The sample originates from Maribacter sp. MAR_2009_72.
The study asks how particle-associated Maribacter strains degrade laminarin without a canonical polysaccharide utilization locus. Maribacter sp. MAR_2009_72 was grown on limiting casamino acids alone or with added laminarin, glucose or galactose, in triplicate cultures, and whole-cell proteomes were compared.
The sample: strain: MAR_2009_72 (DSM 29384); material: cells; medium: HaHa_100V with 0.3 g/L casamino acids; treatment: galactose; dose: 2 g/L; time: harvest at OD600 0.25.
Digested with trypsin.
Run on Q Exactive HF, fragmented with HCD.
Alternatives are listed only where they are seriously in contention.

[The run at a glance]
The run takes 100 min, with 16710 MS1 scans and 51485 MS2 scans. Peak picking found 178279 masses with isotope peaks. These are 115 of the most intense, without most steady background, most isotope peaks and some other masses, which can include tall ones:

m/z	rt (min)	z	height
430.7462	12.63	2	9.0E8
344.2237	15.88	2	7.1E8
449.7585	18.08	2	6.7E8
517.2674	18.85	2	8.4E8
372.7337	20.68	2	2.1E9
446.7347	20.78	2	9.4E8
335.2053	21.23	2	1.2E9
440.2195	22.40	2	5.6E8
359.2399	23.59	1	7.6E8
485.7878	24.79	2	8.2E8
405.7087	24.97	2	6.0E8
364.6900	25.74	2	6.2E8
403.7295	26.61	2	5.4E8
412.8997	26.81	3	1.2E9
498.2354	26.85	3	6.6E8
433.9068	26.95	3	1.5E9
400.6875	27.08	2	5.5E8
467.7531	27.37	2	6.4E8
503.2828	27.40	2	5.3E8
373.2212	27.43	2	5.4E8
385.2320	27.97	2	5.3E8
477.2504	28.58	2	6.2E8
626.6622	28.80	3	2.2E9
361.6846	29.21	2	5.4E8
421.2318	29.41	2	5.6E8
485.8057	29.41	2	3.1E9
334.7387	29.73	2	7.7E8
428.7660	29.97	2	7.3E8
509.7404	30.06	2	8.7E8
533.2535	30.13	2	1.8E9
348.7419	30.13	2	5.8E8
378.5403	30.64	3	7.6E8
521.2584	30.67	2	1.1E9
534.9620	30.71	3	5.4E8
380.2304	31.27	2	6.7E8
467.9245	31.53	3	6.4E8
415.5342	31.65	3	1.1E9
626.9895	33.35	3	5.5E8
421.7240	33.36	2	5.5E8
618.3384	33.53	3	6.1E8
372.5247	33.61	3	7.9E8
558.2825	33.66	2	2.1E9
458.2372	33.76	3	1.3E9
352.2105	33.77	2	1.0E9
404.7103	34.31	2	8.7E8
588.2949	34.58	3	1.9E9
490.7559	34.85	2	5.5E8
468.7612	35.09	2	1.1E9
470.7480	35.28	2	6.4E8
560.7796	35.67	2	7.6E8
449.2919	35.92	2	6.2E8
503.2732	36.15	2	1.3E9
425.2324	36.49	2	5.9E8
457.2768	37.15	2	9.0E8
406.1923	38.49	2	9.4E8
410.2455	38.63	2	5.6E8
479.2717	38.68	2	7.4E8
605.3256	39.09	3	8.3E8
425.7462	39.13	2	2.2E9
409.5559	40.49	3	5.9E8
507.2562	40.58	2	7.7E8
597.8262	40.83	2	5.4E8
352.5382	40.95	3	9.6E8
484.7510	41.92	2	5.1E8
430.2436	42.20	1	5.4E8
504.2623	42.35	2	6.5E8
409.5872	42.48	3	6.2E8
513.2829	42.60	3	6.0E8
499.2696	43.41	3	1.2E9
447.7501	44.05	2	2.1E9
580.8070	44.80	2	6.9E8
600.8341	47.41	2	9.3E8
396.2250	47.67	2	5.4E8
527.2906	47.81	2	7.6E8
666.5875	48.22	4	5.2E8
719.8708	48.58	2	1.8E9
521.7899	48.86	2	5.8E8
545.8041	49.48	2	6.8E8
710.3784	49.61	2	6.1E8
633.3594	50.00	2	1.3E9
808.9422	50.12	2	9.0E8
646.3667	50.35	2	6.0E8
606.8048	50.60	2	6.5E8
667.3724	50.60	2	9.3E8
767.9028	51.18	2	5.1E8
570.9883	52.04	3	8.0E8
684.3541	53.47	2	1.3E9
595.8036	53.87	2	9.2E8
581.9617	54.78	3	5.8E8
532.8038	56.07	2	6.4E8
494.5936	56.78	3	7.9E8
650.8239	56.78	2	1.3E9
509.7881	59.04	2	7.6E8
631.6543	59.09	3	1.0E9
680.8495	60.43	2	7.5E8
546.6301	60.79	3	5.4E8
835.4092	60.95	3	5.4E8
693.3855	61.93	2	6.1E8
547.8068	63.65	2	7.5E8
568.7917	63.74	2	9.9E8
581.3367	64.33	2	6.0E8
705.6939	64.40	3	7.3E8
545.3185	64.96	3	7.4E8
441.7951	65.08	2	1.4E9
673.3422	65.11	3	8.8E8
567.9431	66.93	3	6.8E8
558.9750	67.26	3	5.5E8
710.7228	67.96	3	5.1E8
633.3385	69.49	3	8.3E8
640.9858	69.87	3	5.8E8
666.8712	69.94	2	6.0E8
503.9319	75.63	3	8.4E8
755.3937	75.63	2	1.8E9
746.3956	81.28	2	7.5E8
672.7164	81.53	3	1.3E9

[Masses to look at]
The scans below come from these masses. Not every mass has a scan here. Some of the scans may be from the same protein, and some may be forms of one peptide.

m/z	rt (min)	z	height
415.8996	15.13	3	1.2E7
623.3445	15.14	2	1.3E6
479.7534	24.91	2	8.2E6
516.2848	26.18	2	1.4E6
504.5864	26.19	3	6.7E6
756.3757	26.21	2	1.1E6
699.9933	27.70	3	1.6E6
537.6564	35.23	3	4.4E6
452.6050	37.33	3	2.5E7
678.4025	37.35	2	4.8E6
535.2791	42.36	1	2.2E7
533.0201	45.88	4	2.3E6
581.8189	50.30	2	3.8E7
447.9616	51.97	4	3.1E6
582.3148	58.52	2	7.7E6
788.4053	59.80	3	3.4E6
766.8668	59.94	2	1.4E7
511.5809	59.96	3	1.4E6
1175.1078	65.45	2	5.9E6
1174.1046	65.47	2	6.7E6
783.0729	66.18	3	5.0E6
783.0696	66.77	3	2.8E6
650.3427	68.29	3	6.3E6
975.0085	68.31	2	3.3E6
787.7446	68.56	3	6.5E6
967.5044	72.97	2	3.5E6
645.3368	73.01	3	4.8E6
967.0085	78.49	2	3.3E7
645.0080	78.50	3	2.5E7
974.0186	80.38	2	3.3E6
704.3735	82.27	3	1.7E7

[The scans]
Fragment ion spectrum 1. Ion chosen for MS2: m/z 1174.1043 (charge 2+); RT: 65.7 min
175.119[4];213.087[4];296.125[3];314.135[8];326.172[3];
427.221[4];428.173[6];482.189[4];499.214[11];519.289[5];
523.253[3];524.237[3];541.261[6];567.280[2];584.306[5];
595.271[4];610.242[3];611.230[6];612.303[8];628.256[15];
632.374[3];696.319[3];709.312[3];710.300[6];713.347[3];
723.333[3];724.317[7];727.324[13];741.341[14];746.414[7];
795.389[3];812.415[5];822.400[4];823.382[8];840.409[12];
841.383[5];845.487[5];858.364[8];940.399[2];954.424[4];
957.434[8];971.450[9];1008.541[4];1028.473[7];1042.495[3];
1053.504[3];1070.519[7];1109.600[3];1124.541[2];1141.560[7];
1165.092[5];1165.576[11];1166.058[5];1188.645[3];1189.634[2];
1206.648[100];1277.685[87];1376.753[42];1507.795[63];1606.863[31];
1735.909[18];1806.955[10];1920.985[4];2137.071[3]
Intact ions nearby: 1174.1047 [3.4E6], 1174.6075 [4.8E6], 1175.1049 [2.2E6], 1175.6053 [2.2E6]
Interpretation: LPDTNAEVMVAPTYVNLSSAVR
Confidence in the match: 99%
Identified fragments: 175.119 y1+, 213.087 int(PD), 296.125 int(PDT-H2O), 314.135 int(PDT), 326.172 b3+, 427.221 b4+, 499.214 int(PDTNA), 519.289 y5+, 523.253 b5-H2O+, 524.237 b5-NH3+, 541.261 b5+, 584.306 a6+, 595.271 b6-NH3+, 612.303 b6+, 628.256 int(PDTNAE), 632.374 y6+, 713.347 a7+, 723.333 b7-H2O+, 724.317 b7-NH3+, 741.341 b7+, 746.414 y7+, 812.415 a8+, 822.400 b8-H2O+, 823.382 b8-NH3+, 840.409 b8+, 845.487 y8+, 954.424 b9-NH3+, 971.450 b9+, 1008.541 y9+, 1053.504 b10-NH3+, 1070.519 b10+, 1109.600 y10+, 1124.541 b11-NH3+, 1141.560 b11+, 1165.092 parent-H2O++, 1165.576 parent-NH3++, 1188.645 y11-H2O+, 1189.634 y11-NH3+, 1206.648 y11+, 1277.685 y12+, 1376.753 y13+, 1507.795 y14+, 1606.863 y15+, 1735.909 y16+, 1806.955 y17+, 1920.985 y18+, 2137.071 y20+

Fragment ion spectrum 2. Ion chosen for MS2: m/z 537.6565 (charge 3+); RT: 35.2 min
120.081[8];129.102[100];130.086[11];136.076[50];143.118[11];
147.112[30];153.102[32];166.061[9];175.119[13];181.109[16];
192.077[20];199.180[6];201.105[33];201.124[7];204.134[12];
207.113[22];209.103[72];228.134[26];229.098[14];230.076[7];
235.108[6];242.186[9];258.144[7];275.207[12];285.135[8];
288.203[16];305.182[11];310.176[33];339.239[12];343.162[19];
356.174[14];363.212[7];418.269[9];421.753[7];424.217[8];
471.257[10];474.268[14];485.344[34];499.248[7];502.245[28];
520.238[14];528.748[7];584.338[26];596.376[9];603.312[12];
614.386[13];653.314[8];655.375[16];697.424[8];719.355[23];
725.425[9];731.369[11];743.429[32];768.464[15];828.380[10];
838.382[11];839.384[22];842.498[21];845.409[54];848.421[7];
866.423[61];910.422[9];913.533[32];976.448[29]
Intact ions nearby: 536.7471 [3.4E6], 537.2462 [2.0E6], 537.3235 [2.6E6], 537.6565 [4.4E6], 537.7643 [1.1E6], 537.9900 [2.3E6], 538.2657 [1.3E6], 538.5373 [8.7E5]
Interpretation: IKNDLIAVEEPIKK selected as M+1
Confidence in the match: 99%
Identified fragments: 129.102 y1-H2O+, 130.086 y1-NH3+, 147.112 y1+, 242.186 b2+, 275.207 y2+, 339.239 int(PIK), 343.162 int(NDL), 363.212 y6-H2O++, 421.753 y7++, 471.257 b4+, 485.344 y4+, 584.338 b5+, 596.376 y5-H2O+, 614.386 y5+, 697.424 b6+, 725.425 y6-H2O+, 743.429 y6+, 768.464 b7+, 842.498 y7+, 913.533 y8+

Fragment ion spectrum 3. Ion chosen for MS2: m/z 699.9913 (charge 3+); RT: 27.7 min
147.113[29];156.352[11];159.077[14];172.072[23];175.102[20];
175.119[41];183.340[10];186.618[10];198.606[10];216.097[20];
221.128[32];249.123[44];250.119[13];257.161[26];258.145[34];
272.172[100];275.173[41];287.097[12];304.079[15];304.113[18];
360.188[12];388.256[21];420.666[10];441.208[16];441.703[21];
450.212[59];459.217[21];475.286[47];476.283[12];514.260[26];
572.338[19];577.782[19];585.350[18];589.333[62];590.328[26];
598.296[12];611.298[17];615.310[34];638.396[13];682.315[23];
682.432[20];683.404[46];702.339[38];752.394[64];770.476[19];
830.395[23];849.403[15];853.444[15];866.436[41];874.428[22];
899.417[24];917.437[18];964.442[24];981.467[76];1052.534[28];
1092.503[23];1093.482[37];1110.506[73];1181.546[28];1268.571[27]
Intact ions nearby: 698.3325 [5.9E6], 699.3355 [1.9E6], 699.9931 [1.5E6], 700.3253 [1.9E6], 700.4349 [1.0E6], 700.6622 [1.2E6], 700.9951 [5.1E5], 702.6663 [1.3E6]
Interpretation: NGDKVTSQSAEDNYNSLQK
Confidence in the match: 99%
Identified fragments: 147.113 y1+, 159.077 int(SA), 172.072 b2+, 216.097 int(SQ), 249.123 b5-NH3++, 257.161 y2-H2O+, 258.145 y2-NH3+, 275.173 y2+, 287.097 b3+, 388.256 y3+, 450.212 b9-H2O++, 459.217 b9++, 475.286 y4+, 514.260 b5+, 589.333 y5+, 615.310 b6+, 702.339 b7+, 752.394 y6+, 830.395 b8+, 849.403 y7-NH3+, 866.436 y7+, 899.417 b9-H2O+, 917.437 b9+, 964.442 y8-NH3+, 981.467 y8+, 1092.503 y9-H2O+, 1093.482 y9-NH3+, 1110.506 y9+, 1181.546 y10+, 1268.571 y11+

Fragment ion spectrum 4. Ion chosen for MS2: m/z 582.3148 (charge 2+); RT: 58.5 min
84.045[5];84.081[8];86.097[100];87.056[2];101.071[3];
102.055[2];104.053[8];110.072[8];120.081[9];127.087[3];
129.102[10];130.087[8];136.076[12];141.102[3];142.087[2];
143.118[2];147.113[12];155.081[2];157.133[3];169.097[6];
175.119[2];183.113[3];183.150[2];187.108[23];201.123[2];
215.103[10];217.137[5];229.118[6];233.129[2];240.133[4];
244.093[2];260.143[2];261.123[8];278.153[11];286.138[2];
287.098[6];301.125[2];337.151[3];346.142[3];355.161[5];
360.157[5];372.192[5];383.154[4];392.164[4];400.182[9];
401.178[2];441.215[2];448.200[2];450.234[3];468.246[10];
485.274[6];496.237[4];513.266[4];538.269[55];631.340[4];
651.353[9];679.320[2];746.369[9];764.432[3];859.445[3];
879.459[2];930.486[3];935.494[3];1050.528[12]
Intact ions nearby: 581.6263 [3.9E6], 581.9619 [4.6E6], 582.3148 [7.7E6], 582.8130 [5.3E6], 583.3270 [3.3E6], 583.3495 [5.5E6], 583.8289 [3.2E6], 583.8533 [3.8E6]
Interpretation: IN(deam)GNLIPYMK
Confidence in the match: 90%
Protein: Predicted Zn-dependent protease or its inactivated homolog (SAMN05192540_3635, A0A1H4U046, Maribacter dokdonensis)
Identified fragments: 84.081 imm(K-NH3), 86.097 imm(L/I), 87.056 imm(N), 104.053 imm(M), 129.102 y1-H2O+, 130.087 y1-NH3+, 136.076 imm(Y), 147.113 y1+, 201.123 a2+, 229.118 b2+, 260.143 y2-H2O+, 261.123 y2-NH3+, 278.153 y2+, 286.138 b3+, 287.098 int(N(deam)GN), 383.154 b4-NH3+, 392.164 int(PYM), 400.182 b4+, 441.215 y3+, 485.274 a5+, 496.237 b5-NH3+, 513.266 b5+, 538.269 y4+, 651.353 y5+, 764.432 y6+, 935.494 y8+, 1050.528 y9+

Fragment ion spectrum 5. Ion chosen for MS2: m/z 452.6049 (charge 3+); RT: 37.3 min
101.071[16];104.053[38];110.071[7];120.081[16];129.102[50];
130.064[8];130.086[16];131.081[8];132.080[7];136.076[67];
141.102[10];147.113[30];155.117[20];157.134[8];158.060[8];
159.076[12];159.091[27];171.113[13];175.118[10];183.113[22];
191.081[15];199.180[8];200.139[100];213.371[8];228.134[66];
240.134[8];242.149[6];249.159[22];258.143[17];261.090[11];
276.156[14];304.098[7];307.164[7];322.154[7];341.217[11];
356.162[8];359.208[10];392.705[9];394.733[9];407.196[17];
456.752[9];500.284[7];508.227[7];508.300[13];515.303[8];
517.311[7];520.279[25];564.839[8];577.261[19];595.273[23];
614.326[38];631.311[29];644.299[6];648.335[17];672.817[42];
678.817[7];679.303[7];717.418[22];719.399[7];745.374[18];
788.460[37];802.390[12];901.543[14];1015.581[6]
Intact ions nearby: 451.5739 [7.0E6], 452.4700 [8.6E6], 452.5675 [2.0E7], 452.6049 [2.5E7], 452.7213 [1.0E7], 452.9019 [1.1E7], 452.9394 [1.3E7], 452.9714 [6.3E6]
Interpretation: NIINIASIQNKK
Confidence in the match: 99%
Identified fragments: 101.071 imm(Q), 129.102 y1-H2O+, 130.086 y1-NH3+, 147.113 y1+, 200.139 a2+, 228.134 b2+, 341.217 b3+, 394.733 y7++, 500.284 y4-NH3+, 508.300 y9++, 517.311 y4+, 564.839 y10++, 717.418 y6+, 788.460 y7+, 901.543 y8+, 1015.581 y9+
Likely co-fragmented peptide: KSEYSIQLMEK (3+), giving 276.156 y2+, 407.196 y3+, 520.279 y4+, 595.273 b5+, 648.335 y5+

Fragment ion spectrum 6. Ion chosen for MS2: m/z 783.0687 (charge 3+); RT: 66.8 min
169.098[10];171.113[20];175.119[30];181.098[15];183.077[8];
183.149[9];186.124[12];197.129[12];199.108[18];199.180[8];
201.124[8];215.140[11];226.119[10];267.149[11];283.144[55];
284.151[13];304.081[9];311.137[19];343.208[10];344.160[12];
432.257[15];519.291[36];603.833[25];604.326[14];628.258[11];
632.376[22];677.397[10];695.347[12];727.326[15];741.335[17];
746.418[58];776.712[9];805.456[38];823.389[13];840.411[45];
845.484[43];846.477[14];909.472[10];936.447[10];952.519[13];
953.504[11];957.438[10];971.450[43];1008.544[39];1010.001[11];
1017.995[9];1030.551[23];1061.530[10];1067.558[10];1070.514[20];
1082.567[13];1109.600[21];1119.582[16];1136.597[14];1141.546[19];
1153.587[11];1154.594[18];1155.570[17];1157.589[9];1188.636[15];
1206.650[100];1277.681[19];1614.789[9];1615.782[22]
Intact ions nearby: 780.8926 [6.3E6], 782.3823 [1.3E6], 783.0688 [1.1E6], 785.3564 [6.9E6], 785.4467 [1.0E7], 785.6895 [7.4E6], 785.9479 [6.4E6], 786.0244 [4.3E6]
Same neutral mass as scan 1, at another charge. The peaks in common include scan 1's y5+, y6+, y7+, y8+, y9+, y10+, y11+ and y12+.
Interpretation: LPDTNAEVMVAPTYVNLSSAVR
Confidence in the match: 99%
Identified fragments: 169.098 int(AP), 171.113 int(VA), 175.119 y1+, 181.098 int(PT-H2O), 183.149 a2+, 199.108 int(PT), 201.124 int(LS), 432.257 y4+, 519.291 y5+, 603.833 y11++, 628.258 int(PDTNAE), 632.376 y6+, 741.335 b7+, 746.418 y7+, 823.389 b8-NH3+, 840.411 b8+, 845.484 y8+, 971.450 b9+, 1008.544 y9+, 1070.514 b10+, 1109.600 y10+, 1141.546 b11+, 1188.636 y11-H2O+, 1206.650 y11+, 1277.681 y12+

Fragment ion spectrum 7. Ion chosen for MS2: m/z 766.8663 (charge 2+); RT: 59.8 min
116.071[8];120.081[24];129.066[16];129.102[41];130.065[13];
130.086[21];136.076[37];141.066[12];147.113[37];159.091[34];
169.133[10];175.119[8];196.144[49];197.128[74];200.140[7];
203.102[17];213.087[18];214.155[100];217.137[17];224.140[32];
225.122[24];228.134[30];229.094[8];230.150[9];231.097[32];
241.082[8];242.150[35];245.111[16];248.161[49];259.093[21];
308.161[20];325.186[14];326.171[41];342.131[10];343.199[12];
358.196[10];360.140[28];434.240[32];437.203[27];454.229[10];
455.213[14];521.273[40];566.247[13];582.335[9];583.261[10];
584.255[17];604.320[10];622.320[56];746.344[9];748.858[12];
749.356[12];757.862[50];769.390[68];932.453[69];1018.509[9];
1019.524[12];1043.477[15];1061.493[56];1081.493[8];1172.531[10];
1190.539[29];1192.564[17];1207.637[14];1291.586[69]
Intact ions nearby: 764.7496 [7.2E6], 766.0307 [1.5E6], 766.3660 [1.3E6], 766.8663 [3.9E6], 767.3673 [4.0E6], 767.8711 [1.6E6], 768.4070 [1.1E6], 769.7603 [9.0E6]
Interpretation: QLTEEYFTSWTK
Confidence in the match: 99%
Identified fragments: 120.081 imm(F), 129.102 y1-H2O+, 130.086 y1-NH3+, 136.076 imm(Y), 147.113 y1+, 159.091 imm(W), 203.102 int(TE-CO), 213.087 int(TE-H2O), 214.155 a2+, 224.140 b2-H2O+, 225.122 b2-NH3+, 230.150 y2-H2O+, 231.097 int(TE), 241.082 int(EE-H2O), 242.150 b2+, 248.161 y2+, 259.093 int(EE), 325.186 b3-H2O+, 326.171 b3-NH3+, 342.131 int(TEE-H2O), 343.199 b3+, 360.140 int(TEE), 434.240 y3+, 454.229 b4-H2O+, 455.213 b4-NH3+, 521.273 y4+, 584.255 b5-NH3+, 622.320 y5+, 757.862 parent-H2O++, 769.390 y6+, 932.453 y7+, 1043.477 y8-H2O+, 1061.493 y8+, 1081.493 b9-H2O+, 1172.531 y9-H2O+, 1190.539 y9+, 1291.586 y10+

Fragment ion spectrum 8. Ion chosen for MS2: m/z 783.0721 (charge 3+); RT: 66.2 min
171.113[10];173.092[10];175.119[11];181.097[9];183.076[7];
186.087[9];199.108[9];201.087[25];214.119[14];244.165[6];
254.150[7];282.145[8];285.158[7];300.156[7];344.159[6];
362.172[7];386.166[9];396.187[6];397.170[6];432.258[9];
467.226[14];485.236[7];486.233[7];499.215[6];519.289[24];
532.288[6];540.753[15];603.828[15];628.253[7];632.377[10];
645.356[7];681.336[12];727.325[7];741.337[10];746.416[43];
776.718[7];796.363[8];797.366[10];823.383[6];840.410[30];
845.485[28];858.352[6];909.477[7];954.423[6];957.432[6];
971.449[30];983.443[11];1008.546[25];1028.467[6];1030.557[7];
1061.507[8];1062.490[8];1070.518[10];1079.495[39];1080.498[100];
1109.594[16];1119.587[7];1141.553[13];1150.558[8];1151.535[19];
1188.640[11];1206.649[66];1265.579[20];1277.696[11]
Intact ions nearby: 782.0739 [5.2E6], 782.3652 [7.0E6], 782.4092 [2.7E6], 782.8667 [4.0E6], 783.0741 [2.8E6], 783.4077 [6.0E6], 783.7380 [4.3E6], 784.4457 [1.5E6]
The same neutral mass as scan 1, in a different charge state and at about the same time. Shared peaks include that scan's y5+, y6+, y7+, y8+, y9+, y10+, y11+ and y12+.
Interpretation: LPDTNAEVMVAPTYVNLSSAVR
Confidence in the match: 99%
Identified fragments: 171.113 int(VA), 173.092 int(AE-CO), 175.119 y1+, 181.097 int(PT-H2O), 183.076 int(AE-H2O), 186.087 int(NA), 199.108 int(PT), 201.087 int(AE), 214.119 int(VN), 282.145 int(AEV-H2O), 300.156 int(AEV), 344.159 int(PTY-H2O), 362.172 int(PTY), 432.258 y4+, 499.215 int(PDTNA), 519.289 y5+, 603.828 y11++, 628.253 int(PDTNAE), 632.377 y6+, 741.337 b7+, 746.416 y7+, 823.383 b8-NH3+, 840.410 b8+, 845.485 y8+, 954.423 b9-NH3+, 971.449 b9+, 1008.546 y9+, 1070.518 b10+, 1109.594 y10+, 1141.553 b11+, 1188.640 y11-H2O+, 1206.649 y11+, 1277.696 y12+

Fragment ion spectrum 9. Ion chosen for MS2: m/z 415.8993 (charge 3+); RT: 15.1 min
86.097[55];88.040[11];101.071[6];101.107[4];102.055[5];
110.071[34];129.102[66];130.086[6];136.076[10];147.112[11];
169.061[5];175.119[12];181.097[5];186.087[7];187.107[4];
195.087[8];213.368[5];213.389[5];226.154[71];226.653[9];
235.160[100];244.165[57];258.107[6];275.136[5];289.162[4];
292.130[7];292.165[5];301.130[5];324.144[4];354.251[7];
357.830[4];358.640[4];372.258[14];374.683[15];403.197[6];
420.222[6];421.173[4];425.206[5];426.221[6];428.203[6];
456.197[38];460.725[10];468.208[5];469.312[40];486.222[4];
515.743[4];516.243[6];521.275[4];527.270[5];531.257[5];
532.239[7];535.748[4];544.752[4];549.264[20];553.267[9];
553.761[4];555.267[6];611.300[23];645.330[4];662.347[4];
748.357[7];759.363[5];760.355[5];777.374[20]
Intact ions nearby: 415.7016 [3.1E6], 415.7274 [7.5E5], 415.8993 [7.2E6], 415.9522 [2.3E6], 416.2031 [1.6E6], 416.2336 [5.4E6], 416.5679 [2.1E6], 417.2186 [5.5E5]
Interpretation: KYQELDPKPK
Confidence in the match: 99%
Identified fragments: 86.097 imm(L/I), 88.040 imm(D), 101.071 imm(Q), 101.107 a1+, 102.055 imm(E), 129.102 y1-H2O+, 130.086 y1-NH3+, 136.076 imm(Y), 147.112 y1+, 226.154 y2-H2O+, 235.160 y4++, 244.165 y2+, 258.107 int(QE), 275.136 b4++, 292.130 int(YQ), 292.165 b2+, 354.251 y3-H2O+, 372.258 y3+, 403.197 b3-NH3+, 420.222 b3+, 421.173 int(YQE), 469.312 y4+, 531.257 b4-H2O+, 532.239 b4-NH3+, 549.264 b4+, 662.347 b5+, 759.363 b6-H2O+, 760.355 b6-NH3+, 777.374 b6+
Likely co-fragmented peptide: HGFGGVGQATHGQHNR (4+), giving 175.119 y1+, 195.087 b2+, 289.162 y2+, 426.221 y3+, 456.197 b5+, 555.267 b6+, 611.300 y5+, 748.357 y6+

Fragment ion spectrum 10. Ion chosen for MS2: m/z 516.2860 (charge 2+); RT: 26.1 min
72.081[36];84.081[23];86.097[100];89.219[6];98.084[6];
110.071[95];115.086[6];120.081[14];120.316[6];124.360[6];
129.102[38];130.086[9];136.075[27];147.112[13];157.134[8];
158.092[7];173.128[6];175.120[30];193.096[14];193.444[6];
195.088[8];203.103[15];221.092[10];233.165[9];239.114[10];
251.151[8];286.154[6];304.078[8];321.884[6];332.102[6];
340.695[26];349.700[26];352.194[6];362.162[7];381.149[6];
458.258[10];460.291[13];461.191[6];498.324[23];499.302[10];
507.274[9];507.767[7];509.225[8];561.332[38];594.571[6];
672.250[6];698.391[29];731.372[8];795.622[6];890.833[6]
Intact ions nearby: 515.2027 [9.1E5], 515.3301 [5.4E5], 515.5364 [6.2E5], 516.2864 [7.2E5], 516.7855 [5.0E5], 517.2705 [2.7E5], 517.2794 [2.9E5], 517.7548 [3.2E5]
Interpretation: GYIHTLTAR
Confidence in the match: 80%
Identified fragments: 86.097 imm(L/I), 110.071 imm(H), 136.075 imm(Y), 158.092 y1-NH3+, 175.120 y1+, 193.096 a2+, 221.092 b2+, 239.114 int(HT), 251.151 int(IH), 340.695 y6-H2O++, 349.700 y6++, 460.291 y4+, 507.274 parent-H2O++, 507.767 parent-NH3++, 561.332 y5+, 698.391 y6+

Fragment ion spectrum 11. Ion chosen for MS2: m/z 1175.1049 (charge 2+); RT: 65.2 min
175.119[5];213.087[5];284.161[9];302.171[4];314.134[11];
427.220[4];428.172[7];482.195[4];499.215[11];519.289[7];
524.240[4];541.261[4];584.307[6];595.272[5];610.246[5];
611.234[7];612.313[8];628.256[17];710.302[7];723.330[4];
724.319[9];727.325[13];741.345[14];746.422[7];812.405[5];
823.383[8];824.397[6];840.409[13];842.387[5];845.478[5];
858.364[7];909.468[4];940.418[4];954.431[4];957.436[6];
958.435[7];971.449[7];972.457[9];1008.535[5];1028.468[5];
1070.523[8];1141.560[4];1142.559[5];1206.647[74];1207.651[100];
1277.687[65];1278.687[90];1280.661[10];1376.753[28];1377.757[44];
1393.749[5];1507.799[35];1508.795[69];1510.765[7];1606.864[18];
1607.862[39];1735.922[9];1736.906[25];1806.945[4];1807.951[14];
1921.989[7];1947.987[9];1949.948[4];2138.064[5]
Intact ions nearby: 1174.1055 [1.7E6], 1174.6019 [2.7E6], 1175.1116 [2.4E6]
Interpretation: LPDTNAEVMVAPTYVNLSSAVR selected as M+2
Confidence in the match: 99%
Identified fragments: 175.119 y1+, 314.134 int(PDT), 427.220 b4+, 499.215 int(PDTNA), 519.289 y5+, 524.240 b5-NH3+, 541.261 b5+, 595.272 b6-NH3+, 628.256 int(PDTNAE), 723.330 b7-H2O+, 724.319 b7-NH3+, 741.345 b7+, 746.422 y7+, 823.383 b8-NH3+, 840.409 b8+, 845.478 y8+, 954.431 b9-NH3+, 971.449 b9+, 972.457 b9+ isotope, 1008.535 y9+, 1070.523 b10+, 1141.560 b11+, 1142.559 b11+ isotope, 1206.647 y11+, 1207.651 y11+ isotope, 1277.687 y12+, 1278.687 y12+ isotope, 1376.753 y13+, 1377.757 y13+ isotope, 1507.799 y14+, 1508.795 y14+ isotope, 1606.864 y15+, 1607.862 y15+ isotope, 1735.922 y16+, 1806.945 y17+, 1807.951 y17+ isotope

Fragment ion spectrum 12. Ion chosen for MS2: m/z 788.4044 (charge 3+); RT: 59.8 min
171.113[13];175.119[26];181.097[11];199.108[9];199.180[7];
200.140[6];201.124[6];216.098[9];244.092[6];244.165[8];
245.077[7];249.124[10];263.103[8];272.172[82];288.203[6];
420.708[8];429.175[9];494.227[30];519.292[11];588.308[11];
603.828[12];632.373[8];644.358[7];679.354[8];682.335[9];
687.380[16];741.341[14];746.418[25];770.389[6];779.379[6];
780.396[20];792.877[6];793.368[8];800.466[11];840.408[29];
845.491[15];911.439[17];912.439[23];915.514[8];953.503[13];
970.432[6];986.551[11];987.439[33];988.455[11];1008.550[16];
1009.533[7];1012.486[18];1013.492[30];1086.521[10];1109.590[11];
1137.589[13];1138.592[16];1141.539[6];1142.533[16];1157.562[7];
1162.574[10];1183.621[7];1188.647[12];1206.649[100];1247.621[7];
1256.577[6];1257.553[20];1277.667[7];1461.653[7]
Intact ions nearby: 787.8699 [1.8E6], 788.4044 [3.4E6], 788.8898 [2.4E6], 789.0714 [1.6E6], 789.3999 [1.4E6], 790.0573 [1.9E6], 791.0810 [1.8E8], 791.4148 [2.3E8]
Against scan 8, this peptide measures about 16.00 Da heavier. The peaks in common include that scan's y5+, y6+, y7+, y8+, y9+, y10+, y11+ and y11++. Shifted by that mass: that scan's b9+ to 987.439, b10+ to 1086.521, b11+ to 1157.562.
Interpretation: LPDTNAEVM(ox)VAPTYVNLSSAVR
Confidence in the match: 99%
Identified fragments: 175.119 y1+, 519.292 y5+, 603.828 y11++, 632.373 y6+, 741.341 b7+, 746.418 y7+, 840.408 b8+, 845.491 y8+, 970.432 b9-NH3+, 987.439 b9+, 1008.550 y9+, 1086.521 b10+, 1109.590 y10+, 1157.562 b11+, 1188.647 y11-H2O+, 1206.649 y11+, 1277.667 y12+

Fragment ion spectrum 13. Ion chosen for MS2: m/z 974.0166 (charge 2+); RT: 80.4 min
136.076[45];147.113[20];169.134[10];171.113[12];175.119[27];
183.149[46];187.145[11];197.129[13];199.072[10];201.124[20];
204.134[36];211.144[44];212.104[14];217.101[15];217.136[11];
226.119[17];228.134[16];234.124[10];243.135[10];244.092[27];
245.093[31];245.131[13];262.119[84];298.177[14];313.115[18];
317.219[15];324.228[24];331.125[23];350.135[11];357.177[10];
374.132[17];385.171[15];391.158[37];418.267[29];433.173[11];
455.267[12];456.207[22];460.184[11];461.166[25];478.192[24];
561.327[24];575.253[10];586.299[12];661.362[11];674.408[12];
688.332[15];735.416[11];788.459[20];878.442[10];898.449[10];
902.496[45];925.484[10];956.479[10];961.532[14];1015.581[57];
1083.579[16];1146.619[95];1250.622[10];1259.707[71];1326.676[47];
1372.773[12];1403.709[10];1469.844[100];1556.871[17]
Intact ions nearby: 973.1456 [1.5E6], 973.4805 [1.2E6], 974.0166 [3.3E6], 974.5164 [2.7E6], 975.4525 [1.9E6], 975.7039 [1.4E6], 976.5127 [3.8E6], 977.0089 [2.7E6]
Interpretation: FNESPIIMLNNLE(me)TLGK
Confidence in the match: 90%
Protein: Predicted Zn-dependent protease or its inactivated homolog (SAMN05192540_3635, A0A1H4U046, Maribacter dokdonensis)
Identified fragments: 147.113 y1+, 171.113 int(LG), 183.149 int(PI-CO), 204.134 y2+, 211.144 int(PI), 217.136 int(IM-CO), 228.134 int(LN), 234.124 a2+, 244.092 int(NE), 245.093 b2-NH3+, 245.131 int(IM), 262.119 b2+, 298.177 int(SPI), 313.115 int(NES-H2O), 317.219 y3+, 324.228 int(PII), 331.125 int(NES), 374.132 b3-NH3+, 391.158 b3+, 418.267 y4+, 455.267 int(PIIM), 460.184 b4-H2O+, 461.166 b4-NH3+, 478.192 b4+, 561.327 y5+, 575.253 b5+, 674.408 y6+, 688.332 b6+, 735.416 y13++, 788.459 y7+, 902.496 y8+, 1015.581 y9+, 1146.619 y10+, 1259.707 y11+, 1372.773 y12+, 1469.844 y13+, 1556.871 y14+

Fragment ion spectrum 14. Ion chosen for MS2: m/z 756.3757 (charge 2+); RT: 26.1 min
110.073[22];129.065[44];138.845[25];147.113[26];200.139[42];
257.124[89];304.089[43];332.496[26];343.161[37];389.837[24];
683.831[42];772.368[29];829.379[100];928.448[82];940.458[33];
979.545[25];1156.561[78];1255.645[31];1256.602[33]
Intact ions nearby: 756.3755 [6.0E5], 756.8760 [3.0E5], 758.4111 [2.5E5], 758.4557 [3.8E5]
Interpretation: GAQVDIVGHTDNTGK
Confidence in the match: 99%
Identified fragments: 110.073 imm(H), 129.065 b2+, 147.113 y1+, 257.124 b3+, 343.161 int(QVD), 683.831 y13-NH3++, 772.368 y7+, 829.379 y8+, 928.448 y9+, 1156.561 y11+, 1255.645 y12+

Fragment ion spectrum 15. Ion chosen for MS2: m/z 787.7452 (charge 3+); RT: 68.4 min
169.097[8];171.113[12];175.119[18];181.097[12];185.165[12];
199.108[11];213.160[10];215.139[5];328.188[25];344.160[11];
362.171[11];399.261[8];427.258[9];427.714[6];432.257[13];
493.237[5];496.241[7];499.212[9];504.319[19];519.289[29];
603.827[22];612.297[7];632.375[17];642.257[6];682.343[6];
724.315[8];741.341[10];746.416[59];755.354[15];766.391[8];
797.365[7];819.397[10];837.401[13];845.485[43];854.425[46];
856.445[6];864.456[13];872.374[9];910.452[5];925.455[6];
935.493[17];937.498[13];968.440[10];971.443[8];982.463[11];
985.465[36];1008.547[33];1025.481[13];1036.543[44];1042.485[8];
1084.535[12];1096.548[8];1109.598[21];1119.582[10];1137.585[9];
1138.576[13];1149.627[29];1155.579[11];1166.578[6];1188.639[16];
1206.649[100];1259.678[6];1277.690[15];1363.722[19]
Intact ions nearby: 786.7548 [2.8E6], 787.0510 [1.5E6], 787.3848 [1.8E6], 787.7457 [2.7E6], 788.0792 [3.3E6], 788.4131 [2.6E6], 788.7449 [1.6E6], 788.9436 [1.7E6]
Compared with scan 8, this peptide measures about 14.02 Da heavier. Recurring here: scan 8's y6+, y7+, y8+, y9+, y10+, y11+, y11++ and y12+. Shifted by that mass: scan 8's b7+ to 755.354, b8+ to 854.425, b9+ to 985.465, b10+ to 1084.535, b11+ to 1155.579.
Interpretation: LPDTNAE(me)VMVAPTYVNLSSAVR
Confidence in the match: 80%
Identified fragments: 169.097 int(AP), 171.113 int(VA), 175.119 y1+, 181.097 int(PT-H2O), 199.108 int(PT), 344.160 int(PTY-H2O), 362.171 int(PTY), 432.257 y4+, 499.212 int(PDTNA), 519.289 y5+, 603.827 y11++, 612.297 b6+, 632.375 y6+, 746.416 y7+, 755.354 b7+, 837.401 b8-NH3+, 845.485 y8+, 854.425 b8+, 968.440 b9-NH3+, 985.465 b9+, 1008.547 y9+, 1084.535 b10+, 1109.598 y10+, 1155.579 b11+, 1188.639 y11-H2O+, 1206.649 y11+, 1259.678 y12-H2O+, 1277.690 y12+

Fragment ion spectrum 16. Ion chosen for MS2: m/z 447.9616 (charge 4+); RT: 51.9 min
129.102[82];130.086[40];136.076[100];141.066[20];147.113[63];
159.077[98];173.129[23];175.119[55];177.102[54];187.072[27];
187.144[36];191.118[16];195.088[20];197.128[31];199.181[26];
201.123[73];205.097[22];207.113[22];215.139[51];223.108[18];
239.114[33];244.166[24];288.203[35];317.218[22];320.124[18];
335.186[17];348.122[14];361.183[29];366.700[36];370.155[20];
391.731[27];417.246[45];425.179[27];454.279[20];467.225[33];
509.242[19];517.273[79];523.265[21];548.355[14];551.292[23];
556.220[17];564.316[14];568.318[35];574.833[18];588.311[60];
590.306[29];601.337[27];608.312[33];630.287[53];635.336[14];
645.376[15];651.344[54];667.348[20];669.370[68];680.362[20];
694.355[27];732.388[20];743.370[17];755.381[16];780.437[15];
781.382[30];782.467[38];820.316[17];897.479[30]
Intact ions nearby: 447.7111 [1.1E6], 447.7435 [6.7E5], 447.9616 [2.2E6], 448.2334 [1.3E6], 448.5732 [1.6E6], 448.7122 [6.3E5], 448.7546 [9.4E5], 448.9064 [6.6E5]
Interpretation: DATHMMGFDLTNHGLK selected as M+1
Confidence in the match: 99%
Identified fragments: 129.102 y1-H2O+, 130.086 y1-NH3+, 147.113 y1+, 159.077 a2+, 187.072 b2+, 317.218 y3+, 320.124 int(GFD), 335.186 y6++, 370.155 int(THM), 391.731 y7++, 425.179 b4+, 454.279 y4+, 551.292 y10++, 556.220 b5+, 568.318 y5+, 669.370 y6+, 897.479 y8+

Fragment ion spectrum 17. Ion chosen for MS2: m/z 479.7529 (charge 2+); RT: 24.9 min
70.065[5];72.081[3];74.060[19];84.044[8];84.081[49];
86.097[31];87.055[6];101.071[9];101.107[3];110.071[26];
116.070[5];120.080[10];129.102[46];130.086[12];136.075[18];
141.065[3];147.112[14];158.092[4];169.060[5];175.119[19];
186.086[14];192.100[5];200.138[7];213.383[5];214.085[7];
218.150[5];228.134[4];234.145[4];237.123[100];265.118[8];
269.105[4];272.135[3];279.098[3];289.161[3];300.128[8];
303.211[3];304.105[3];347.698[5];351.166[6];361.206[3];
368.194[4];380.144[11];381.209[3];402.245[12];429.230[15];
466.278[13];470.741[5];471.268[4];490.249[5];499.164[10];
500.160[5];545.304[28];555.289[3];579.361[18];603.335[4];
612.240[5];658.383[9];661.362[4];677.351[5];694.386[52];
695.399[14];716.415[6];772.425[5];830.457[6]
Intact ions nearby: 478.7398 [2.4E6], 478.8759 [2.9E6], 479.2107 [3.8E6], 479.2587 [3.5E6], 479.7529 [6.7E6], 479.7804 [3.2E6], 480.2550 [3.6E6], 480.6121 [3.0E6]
Interpretation: TYDLYKR
Confidence in the match: 99%
Identified fragments: 74.060 a1+, 84.081 imm(K-NH3), 86.097 imm(L/I), 101.107 imm(K), 136.075 imm(Y), 158.092 y1-NH3+, 175.119 y1+, 237.123 a2+, 265.118 b2+, 279.098 int(YD), 303.211 y2+, 347.698 y5++, 380.144 b3+, 429.230 y6++, 466.278 y3+, 470.741 parent-H2O++, 579.361 y4+, 694.386 y5+

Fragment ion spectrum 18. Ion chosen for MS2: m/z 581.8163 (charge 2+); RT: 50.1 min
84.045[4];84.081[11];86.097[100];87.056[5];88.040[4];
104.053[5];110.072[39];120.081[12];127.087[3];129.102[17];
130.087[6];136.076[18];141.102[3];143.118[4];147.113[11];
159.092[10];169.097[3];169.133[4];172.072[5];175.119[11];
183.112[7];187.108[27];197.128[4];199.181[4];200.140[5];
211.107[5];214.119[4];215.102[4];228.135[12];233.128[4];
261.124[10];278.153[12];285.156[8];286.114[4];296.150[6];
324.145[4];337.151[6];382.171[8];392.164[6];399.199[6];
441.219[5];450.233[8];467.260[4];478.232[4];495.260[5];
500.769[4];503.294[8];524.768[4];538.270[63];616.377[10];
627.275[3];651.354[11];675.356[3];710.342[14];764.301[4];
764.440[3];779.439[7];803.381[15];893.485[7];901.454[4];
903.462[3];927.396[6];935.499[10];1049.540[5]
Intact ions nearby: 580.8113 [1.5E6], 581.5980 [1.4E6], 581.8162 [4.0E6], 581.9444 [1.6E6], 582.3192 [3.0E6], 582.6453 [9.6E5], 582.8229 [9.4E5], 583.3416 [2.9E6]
Relative to scan 4, the neutral mass is about 1.00 Da lighter. The peaks in common include scan 4's y1+, y2+, y3+, y4+, y5+, y6+ and y8+. Moved by the same mass: that scan's y9+ to 1049.540.
Interpretation: INGNLIPYMK
Confidence in the match: 99%
Protein: Predicted Zn-dependent protease or its inactivated homolog (SAMN05192540_3635, A0A1H4U046, Maribacter dokdonensis)
Identified fragments: 84.081 imm(K-NH3), 86.097 imm(L/I), 87.056 imm(N), 104.053 imm(M), 129.102 y1-H2O+, 130.087 y1-NH3+, 136.076 imm(Y), 147.113 y1+, 172.072 int(NG), 200.140 a2+, 211.107 b2-NH3+, 228.135 b2+, 261.124 y2-NH3+, 278.153 y2+, 285.156 b3+, 286.114 int(NGN), 382.171 b4-NH3+, 392.164 int(PYM), 399.199 b4+, 441.219 y3+, 495.260 b5-NH3+, 538.270 y4+, 651.354 y5+, 764.440 y6+, 935.499 y8+, 1049.540 y9+
Likely co-fragmented peptide: VGLNYLTINR (2+), giving 175.119 y1+, 503.294 y4+, 616.377 y5+, 779.439 y6+, 893.485 y7+

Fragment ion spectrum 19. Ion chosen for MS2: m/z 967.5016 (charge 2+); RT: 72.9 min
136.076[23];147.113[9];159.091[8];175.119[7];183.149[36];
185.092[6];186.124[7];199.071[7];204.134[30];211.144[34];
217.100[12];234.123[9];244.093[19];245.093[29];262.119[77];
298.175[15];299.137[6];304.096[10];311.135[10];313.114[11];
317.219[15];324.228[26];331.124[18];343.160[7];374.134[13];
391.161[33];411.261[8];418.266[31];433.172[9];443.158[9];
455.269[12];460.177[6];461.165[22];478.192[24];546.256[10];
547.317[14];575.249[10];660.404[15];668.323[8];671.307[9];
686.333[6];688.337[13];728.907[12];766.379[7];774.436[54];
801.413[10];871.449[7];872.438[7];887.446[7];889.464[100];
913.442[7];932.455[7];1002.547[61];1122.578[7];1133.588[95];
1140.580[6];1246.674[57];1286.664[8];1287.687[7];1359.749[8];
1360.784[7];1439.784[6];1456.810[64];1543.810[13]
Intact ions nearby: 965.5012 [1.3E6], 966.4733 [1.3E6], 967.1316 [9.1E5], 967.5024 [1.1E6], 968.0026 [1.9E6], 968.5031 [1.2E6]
Against scan 13, this peptide measures about 13.03 Da lighter. Recurring here: scan 13's b3+, b4+, b5+, b6+, y1+, y2+, y3+ and y4+. Shifted by that mass: scan 13's y8+ to 889.464, y9+ to 1002.547, y10+ to 1133.588, y11+ to 1246.674, y12+ to 1359.749.
Interpretation: FNESPIIMLN(deam)NLETLGK
Confidence in the match: 95%
Not ruled out: FNESPIIMLNN(deam)LETLGK (confidence 5%)
Same sequence; the site is what is uncertain.
Protein: Predicted Zn-dependent protease or its inactivated homolog (SAMN05192540_3635, A0A1H4U046, Maribacter dokdonensis)
Identified fragments (top candidate): 147.113 y1+, 183.149 int(PI-CO), 185.092 int(SP), 186.124 y2-H2O+, 204.134 y2+, 211.144 int(PI), 234.123 a2+, 244.093 int(NE), 245.093 b2-NH3+, 262.119 b2+, 298.175 int(SPI), 313.114 int(NES-H2O), 317.219 y3+, 324.228 int(PII), 331.124 int(NES), 343.160 int(LN(deam)N), 374.134 b3-NH3+, 391.161 b3+, 411.261 int(SPII), 418.266 y4+, 455.269 int(PIIM), 461.165 b4-NH3+, 478.192 b4+, 575.249 b5+, 671.307 b6-NH3+, 688.337 b6+, 728.907 y13++, 774.436 y7+, 801.413 b7+, 871.449 y8-H2O+, 872.438 y8-NH3+, 889.464 y8+, 932.455 b8+, 1002.547 y9+, 1133.588 y10+, 1246.674 y11+, 1359.749 y12+, 1439.784 y13-NH3+, 1456.810 y13+

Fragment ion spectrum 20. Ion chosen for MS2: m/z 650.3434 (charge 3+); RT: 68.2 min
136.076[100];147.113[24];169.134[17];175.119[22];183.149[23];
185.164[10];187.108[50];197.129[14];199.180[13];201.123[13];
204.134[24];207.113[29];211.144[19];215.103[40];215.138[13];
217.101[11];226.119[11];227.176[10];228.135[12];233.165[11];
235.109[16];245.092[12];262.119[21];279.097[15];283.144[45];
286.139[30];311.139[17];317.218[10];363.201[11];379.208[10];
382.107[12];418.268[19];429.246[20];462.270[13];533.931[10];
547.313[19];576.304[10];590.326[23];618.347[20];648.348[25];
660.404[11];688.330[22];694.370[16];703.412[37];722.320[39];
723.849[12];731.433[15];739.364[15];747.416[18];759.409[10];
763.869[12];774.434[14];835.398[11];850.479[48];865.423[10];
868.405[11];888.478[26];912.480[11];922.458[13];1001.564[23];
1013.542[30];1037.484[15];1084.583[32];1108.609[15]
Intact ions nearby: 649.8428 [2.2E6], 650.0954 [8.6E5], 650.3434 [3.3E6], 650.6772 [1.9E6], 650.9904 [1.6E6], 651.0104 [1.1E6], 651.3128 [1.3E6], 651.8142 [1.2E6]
Relative to scan 13, this peptide measures about 1.99 Da heavier. Shared peaks include that scan's b2+, b6+, y1+, y2+, y3+ and y4+.
Interpretation: FNESPIIM(ox)LNNLETLGK
Confidence in the match: 90%
Protein: Predicted Zn-dependent protease or its inactivated homolog (SAMN05192540_3635, A0A1H4U046, Maribacter dokdonensis)
Identified fragments: 147.113 y1+, 187.108 y2-NH3+, 201.123 y4-NH3++, 204.134 y2+, 245.092 b2-NH3+, 262.119 b2+, 317.218 y3+, 379.208 y7-NH3++, 418.268 y4+, 547.313 y5+, 688.330 b6+, 774.434 y7+, 888.478 y8+, 1001.564 y9+

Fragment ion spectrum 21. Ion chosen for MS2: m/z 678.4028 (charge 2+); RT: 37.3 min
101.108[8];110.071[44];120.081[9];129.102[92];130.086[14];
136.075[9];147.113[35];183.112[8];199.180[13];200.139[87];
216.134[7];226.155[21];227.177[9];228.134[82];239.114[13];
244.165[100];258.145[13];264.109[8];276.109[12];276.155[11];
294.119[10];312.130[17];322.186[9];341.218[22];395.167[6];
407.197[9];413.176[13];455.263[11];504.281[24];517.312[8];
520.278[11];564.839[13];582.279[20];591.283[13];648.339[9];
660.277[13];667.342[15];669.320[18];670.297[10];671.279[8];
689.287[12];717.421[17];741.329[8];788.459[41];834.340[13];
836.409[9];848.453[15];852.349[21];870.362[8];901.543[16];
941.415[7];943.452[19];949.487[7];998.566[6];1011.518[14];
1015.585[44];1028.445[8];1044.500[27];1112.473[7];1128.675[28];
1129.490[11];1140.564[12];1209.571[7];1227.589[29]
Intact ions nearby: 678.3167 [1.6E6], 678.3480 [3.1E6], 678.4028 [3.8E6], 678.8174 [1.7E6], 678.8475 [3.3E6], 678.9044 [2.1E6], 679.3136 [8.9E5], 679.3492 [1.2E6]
Same neutral mass as scan 5, at another charge and at about the same time. The peaks in common include that scan's b3+, y1+, y4+, y6+, y7+, y8+, y9+ and y10++.
Interpretation: NIINIASIQNKK
Confidence in the match: 99%
Identified fragments: 101.108 imm(K), 129.102 y1-H2O+, 130.086 y1-NH3+, 147.113 y1+, 200.139 a2+, 228.134 b2+, 341.218 b3+, 455.263 b4+, 517.312 y4+, 564.839 y10++, 717.421 y6+, 788.459 y7+, 901.543 y8+, 998.566 y9-NH3+, 1015.585 y9+, 1128.675 y10+
Likely co-fragmented peptide: KSEYSIQLMEK (2+), giving 216.134 b2+, 276.155 y2+, 407.197 y3+, 520.278 y4+, 648.339 y5+, 836.409 b7+, 848.453 y7+, 1011.518 y8+, 1140.564 y9+, 1227.589 y10+

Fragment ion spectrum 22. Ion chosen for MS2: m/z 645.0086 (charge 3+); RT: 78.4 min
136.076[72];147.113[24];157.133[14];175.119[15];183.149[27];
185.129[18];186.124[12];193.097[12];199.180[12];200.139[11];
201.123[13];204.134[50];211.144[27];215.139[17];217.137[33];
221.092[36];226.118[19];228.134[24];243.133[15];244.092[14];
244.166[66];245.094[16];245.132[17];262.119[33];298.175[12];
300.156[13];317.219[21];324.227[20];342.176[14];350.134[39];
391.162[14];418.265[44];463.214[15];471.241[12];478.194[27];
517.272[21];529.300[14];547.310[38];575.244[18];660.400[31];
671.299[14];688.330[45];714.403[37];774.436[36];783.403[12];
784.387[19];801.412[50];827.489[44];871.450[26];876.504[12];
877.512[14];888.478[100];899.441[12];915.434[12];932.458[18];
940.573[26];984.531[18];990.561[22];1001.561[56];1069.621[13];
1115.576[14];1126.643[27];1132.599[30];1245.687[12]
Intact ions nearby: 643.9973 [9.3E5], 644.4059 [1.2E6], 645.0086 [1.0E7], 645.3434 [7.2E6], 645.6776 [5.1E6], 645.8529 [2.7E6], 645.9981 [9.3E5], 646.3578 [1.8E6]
Relative to scan 19, the neutral mass is about 0.98 Da lighter. Shared peaks include that scan's b6+, b7+, b8+, y1+, y2+, y3+, y4+ and y7+. Moved by the same mass: that scan's y8+ to 888.478, y9+ to 1001.561, y10+ to 1132.599, y11+ to 1245.687.
Interpretation: FNESPIIMLNNLETLGK
Confidence in the match: 99%
Protein: Predicted Zn-dependent protease or its inactivated homolog (SAMN05192540_3635, A0A1H4U046, Maribacter dokdonensis)
Identified fragments: 147.113 y1+, 183.149 int(PI-CO), 186.124 y2-H2O+, 200.139 int(LN-CO), 201.123 y4-NH3++, 204.134 y2+, 211.144 int(PI), 215.139 int(TL), 217.137 int(IM-CO), 228.134 int(LN), 243.133 int(LE), 244.092 int(NE), 245.094 b2-NH3+, 245.132 int(IM), 262.119 b2+, 298.175 int(SPI), 317.219 y3+, 324.227 int(PII), 342.176 int(LNN), 391.162 b3+, 418.265 y4+, 478.194 b4+, 529.300 y5-H2O+, 547.310 y5+, 575.244 b5+, 660.400 y6+, 671.299 b6-NH3+, 688.330 b6+, 774.436 y7+, 783.403 b7-H2O+, 784.387 b7-NH3+, 801.412 b7+, 871.450 y8-NH3+, 888.478 y8+, 915.434 b8-NH3+, 932.458 b8+, 984.531 y9-NH3+, 1001.561 y9+, 1115.576 y10-NH3+, 1132.599 y10+, 1245.687 y11+
Likely co-fragmented peptide: YGELLEDLLPK (2+), giving 221.092 b2+, 244.166 y2+, 350.134 b3+, 714.403 y6+, 827.489 y7+, 940.573 y8+, 1069.621 y9+, 1126.643 y10+

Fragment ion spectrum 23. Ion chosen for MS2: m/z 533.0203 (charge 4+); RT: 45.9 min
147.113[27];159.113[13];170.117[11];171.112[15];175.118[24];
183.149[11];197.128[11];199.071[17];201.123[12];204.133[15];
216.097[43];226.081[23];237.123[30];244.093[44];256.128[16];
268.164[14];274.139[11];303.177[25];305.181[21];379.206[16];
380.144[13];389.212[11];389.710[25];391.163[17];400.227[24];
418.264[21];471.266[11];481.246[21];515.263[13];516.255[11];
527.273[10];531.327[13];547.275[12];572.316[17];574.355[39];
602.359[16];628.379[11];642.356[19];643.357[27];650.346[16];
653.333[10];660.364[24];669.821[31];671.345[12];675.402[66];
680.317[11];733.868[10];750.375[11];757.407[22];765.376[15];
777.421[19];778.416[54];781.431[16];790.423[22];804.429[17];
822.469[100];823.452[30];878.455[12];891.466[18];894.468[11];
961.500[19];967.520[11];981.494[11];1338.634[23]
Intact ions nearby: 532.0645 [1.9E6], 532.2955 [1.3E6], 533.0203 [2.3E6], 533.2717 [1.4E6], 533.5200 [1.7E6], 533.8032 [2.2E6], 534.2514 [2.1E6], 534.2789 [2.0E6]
Interpretation: VATYDLKPEMSAYEIRDK
Confidence in the match: 99%
Identified fragments: 147.113 y1+, 171.112 b2+, 400.227 y3-H2O+, 527.273 y13+++, 531.327 y4+, 642.356 y5-H2O+, 660.364 y5+, 669.821 y11++, 733.868 y12++, 894.468 y7+, 981.494 y8+, 1338.634 y11+
Likely co-fragmented peptide: NEFTGVLTGK (2+), giving 204.133 y2+, 244.093 b2+, 305.181 y3+, 391.163 b3+, 418.264 y4+, 574.355 y6+, 675.402 y7+, 822.469 y8+

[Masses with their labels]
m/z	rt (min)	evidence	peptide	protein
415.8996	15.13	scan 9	KYQELDPKPK	-
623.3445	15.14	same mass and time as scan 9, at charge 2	KYQELDPKPK	-
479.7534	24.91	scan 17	TYDLYKR	-
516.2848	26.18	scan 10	GYIHTLTAR (uncertain)	-
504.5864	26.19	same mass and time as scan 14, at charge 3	GAQVDIVGHTDNTGK	-
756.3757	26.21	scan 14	GAQVDIVGHTDNTGK	-
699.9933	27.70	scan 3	NGDKVTSQSAEDNYNSLQK	-
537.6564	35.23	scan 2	IKNDLIAVEEPIKK selected as M+1	-
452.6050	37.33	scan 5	NIINIASIQNKK	-
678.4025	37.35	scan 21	NIINIASIQNKK	-
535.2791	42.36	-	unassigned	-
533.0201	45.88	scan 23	VATYDLKPEMSAYEIRDK	-
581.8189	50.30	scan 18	INGNLIPYMK	Predicted Zn-dependent protease or its inactivated homolog (A0A1H4U046)
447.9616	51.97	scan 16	DATHMMGFDLTNHGLK selected as M+1	-
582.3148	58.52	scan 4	IN(deam)GNLIPYMK	Predicted Zn-dependent protease or its inactivated homolog (A0A1H4U046)
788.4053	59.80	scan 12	LPDTNAEVM(ox)VAPTYVNLSSAVR	-
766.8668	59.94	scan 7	QLTEEYFTSWTK	-
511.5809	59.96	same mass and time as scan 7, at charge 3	QLTEEYFTSWTK	-
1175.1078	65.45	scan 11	LPDTNAEVMVAPTYVNLSSAVR selected as M+2	-
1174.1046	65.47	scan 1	LPDTNAEVMVAPTYVNLSSAVR	-
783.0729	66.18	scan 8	LPDTNAEVMVAPTYVNLSSAVR	-
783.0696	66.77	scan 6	LPDTNAEVMVAPTYVNLSSAVR	-
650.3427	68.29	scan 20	FNESPIIM(ox)LNNLETLGK	Predicted Zn-dependent protease or its inactivated homolog (A0A1H4U046)
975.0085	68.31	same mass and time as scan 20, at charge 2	FNESPIIM(ox)LNNLETLGK	Predicted Zn-dependent protease or its inactivated homolog (A0A1H4U046)
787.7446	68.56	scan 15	LPDTNAE(me)VMVAPTYVNLSSAVR (uncertain)	-
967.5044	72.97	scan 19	FNESPIIMLN(deam)NLETLGK (site uncertain)	Predicted Zn-dependent protease or its inactivated homolog (A0A1H4U046)
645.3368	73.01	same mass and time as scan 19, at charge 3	FNESPIIMLN(deam)NLETLGK (site uncertain)	Predicted Zn-dependent protease or its inactivated homolog (A0A1H4U046)
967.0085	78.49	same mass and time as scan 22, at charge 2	FNESPIIMLNNLETLGK	Predicted Zn-dependent protease or its inactivated homolog (A0A1H4U046)
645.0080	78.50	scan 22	FNESPIIMLNNLETLGK	Predicted Zn-dependent protease or its inactivated homolog (A0A1H4U046)
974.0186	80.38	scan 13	FNESPIIMLNNLE(me)TLGK	Predicted Zn-dependent protease or its inactivated homolog (A0A1H4U046)
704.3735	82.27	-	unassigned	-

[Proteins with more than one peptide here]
- Scans 4, 13, 18, 19, 20 and 22: 2 peptides of Predicted Zn-dependent protease or its inactivated homolog (SAMN05192540_3635, A0A1H4U046, Maribacter dokdonensis). These scans cover residues 396-412 and 416-425 of its 438 residues.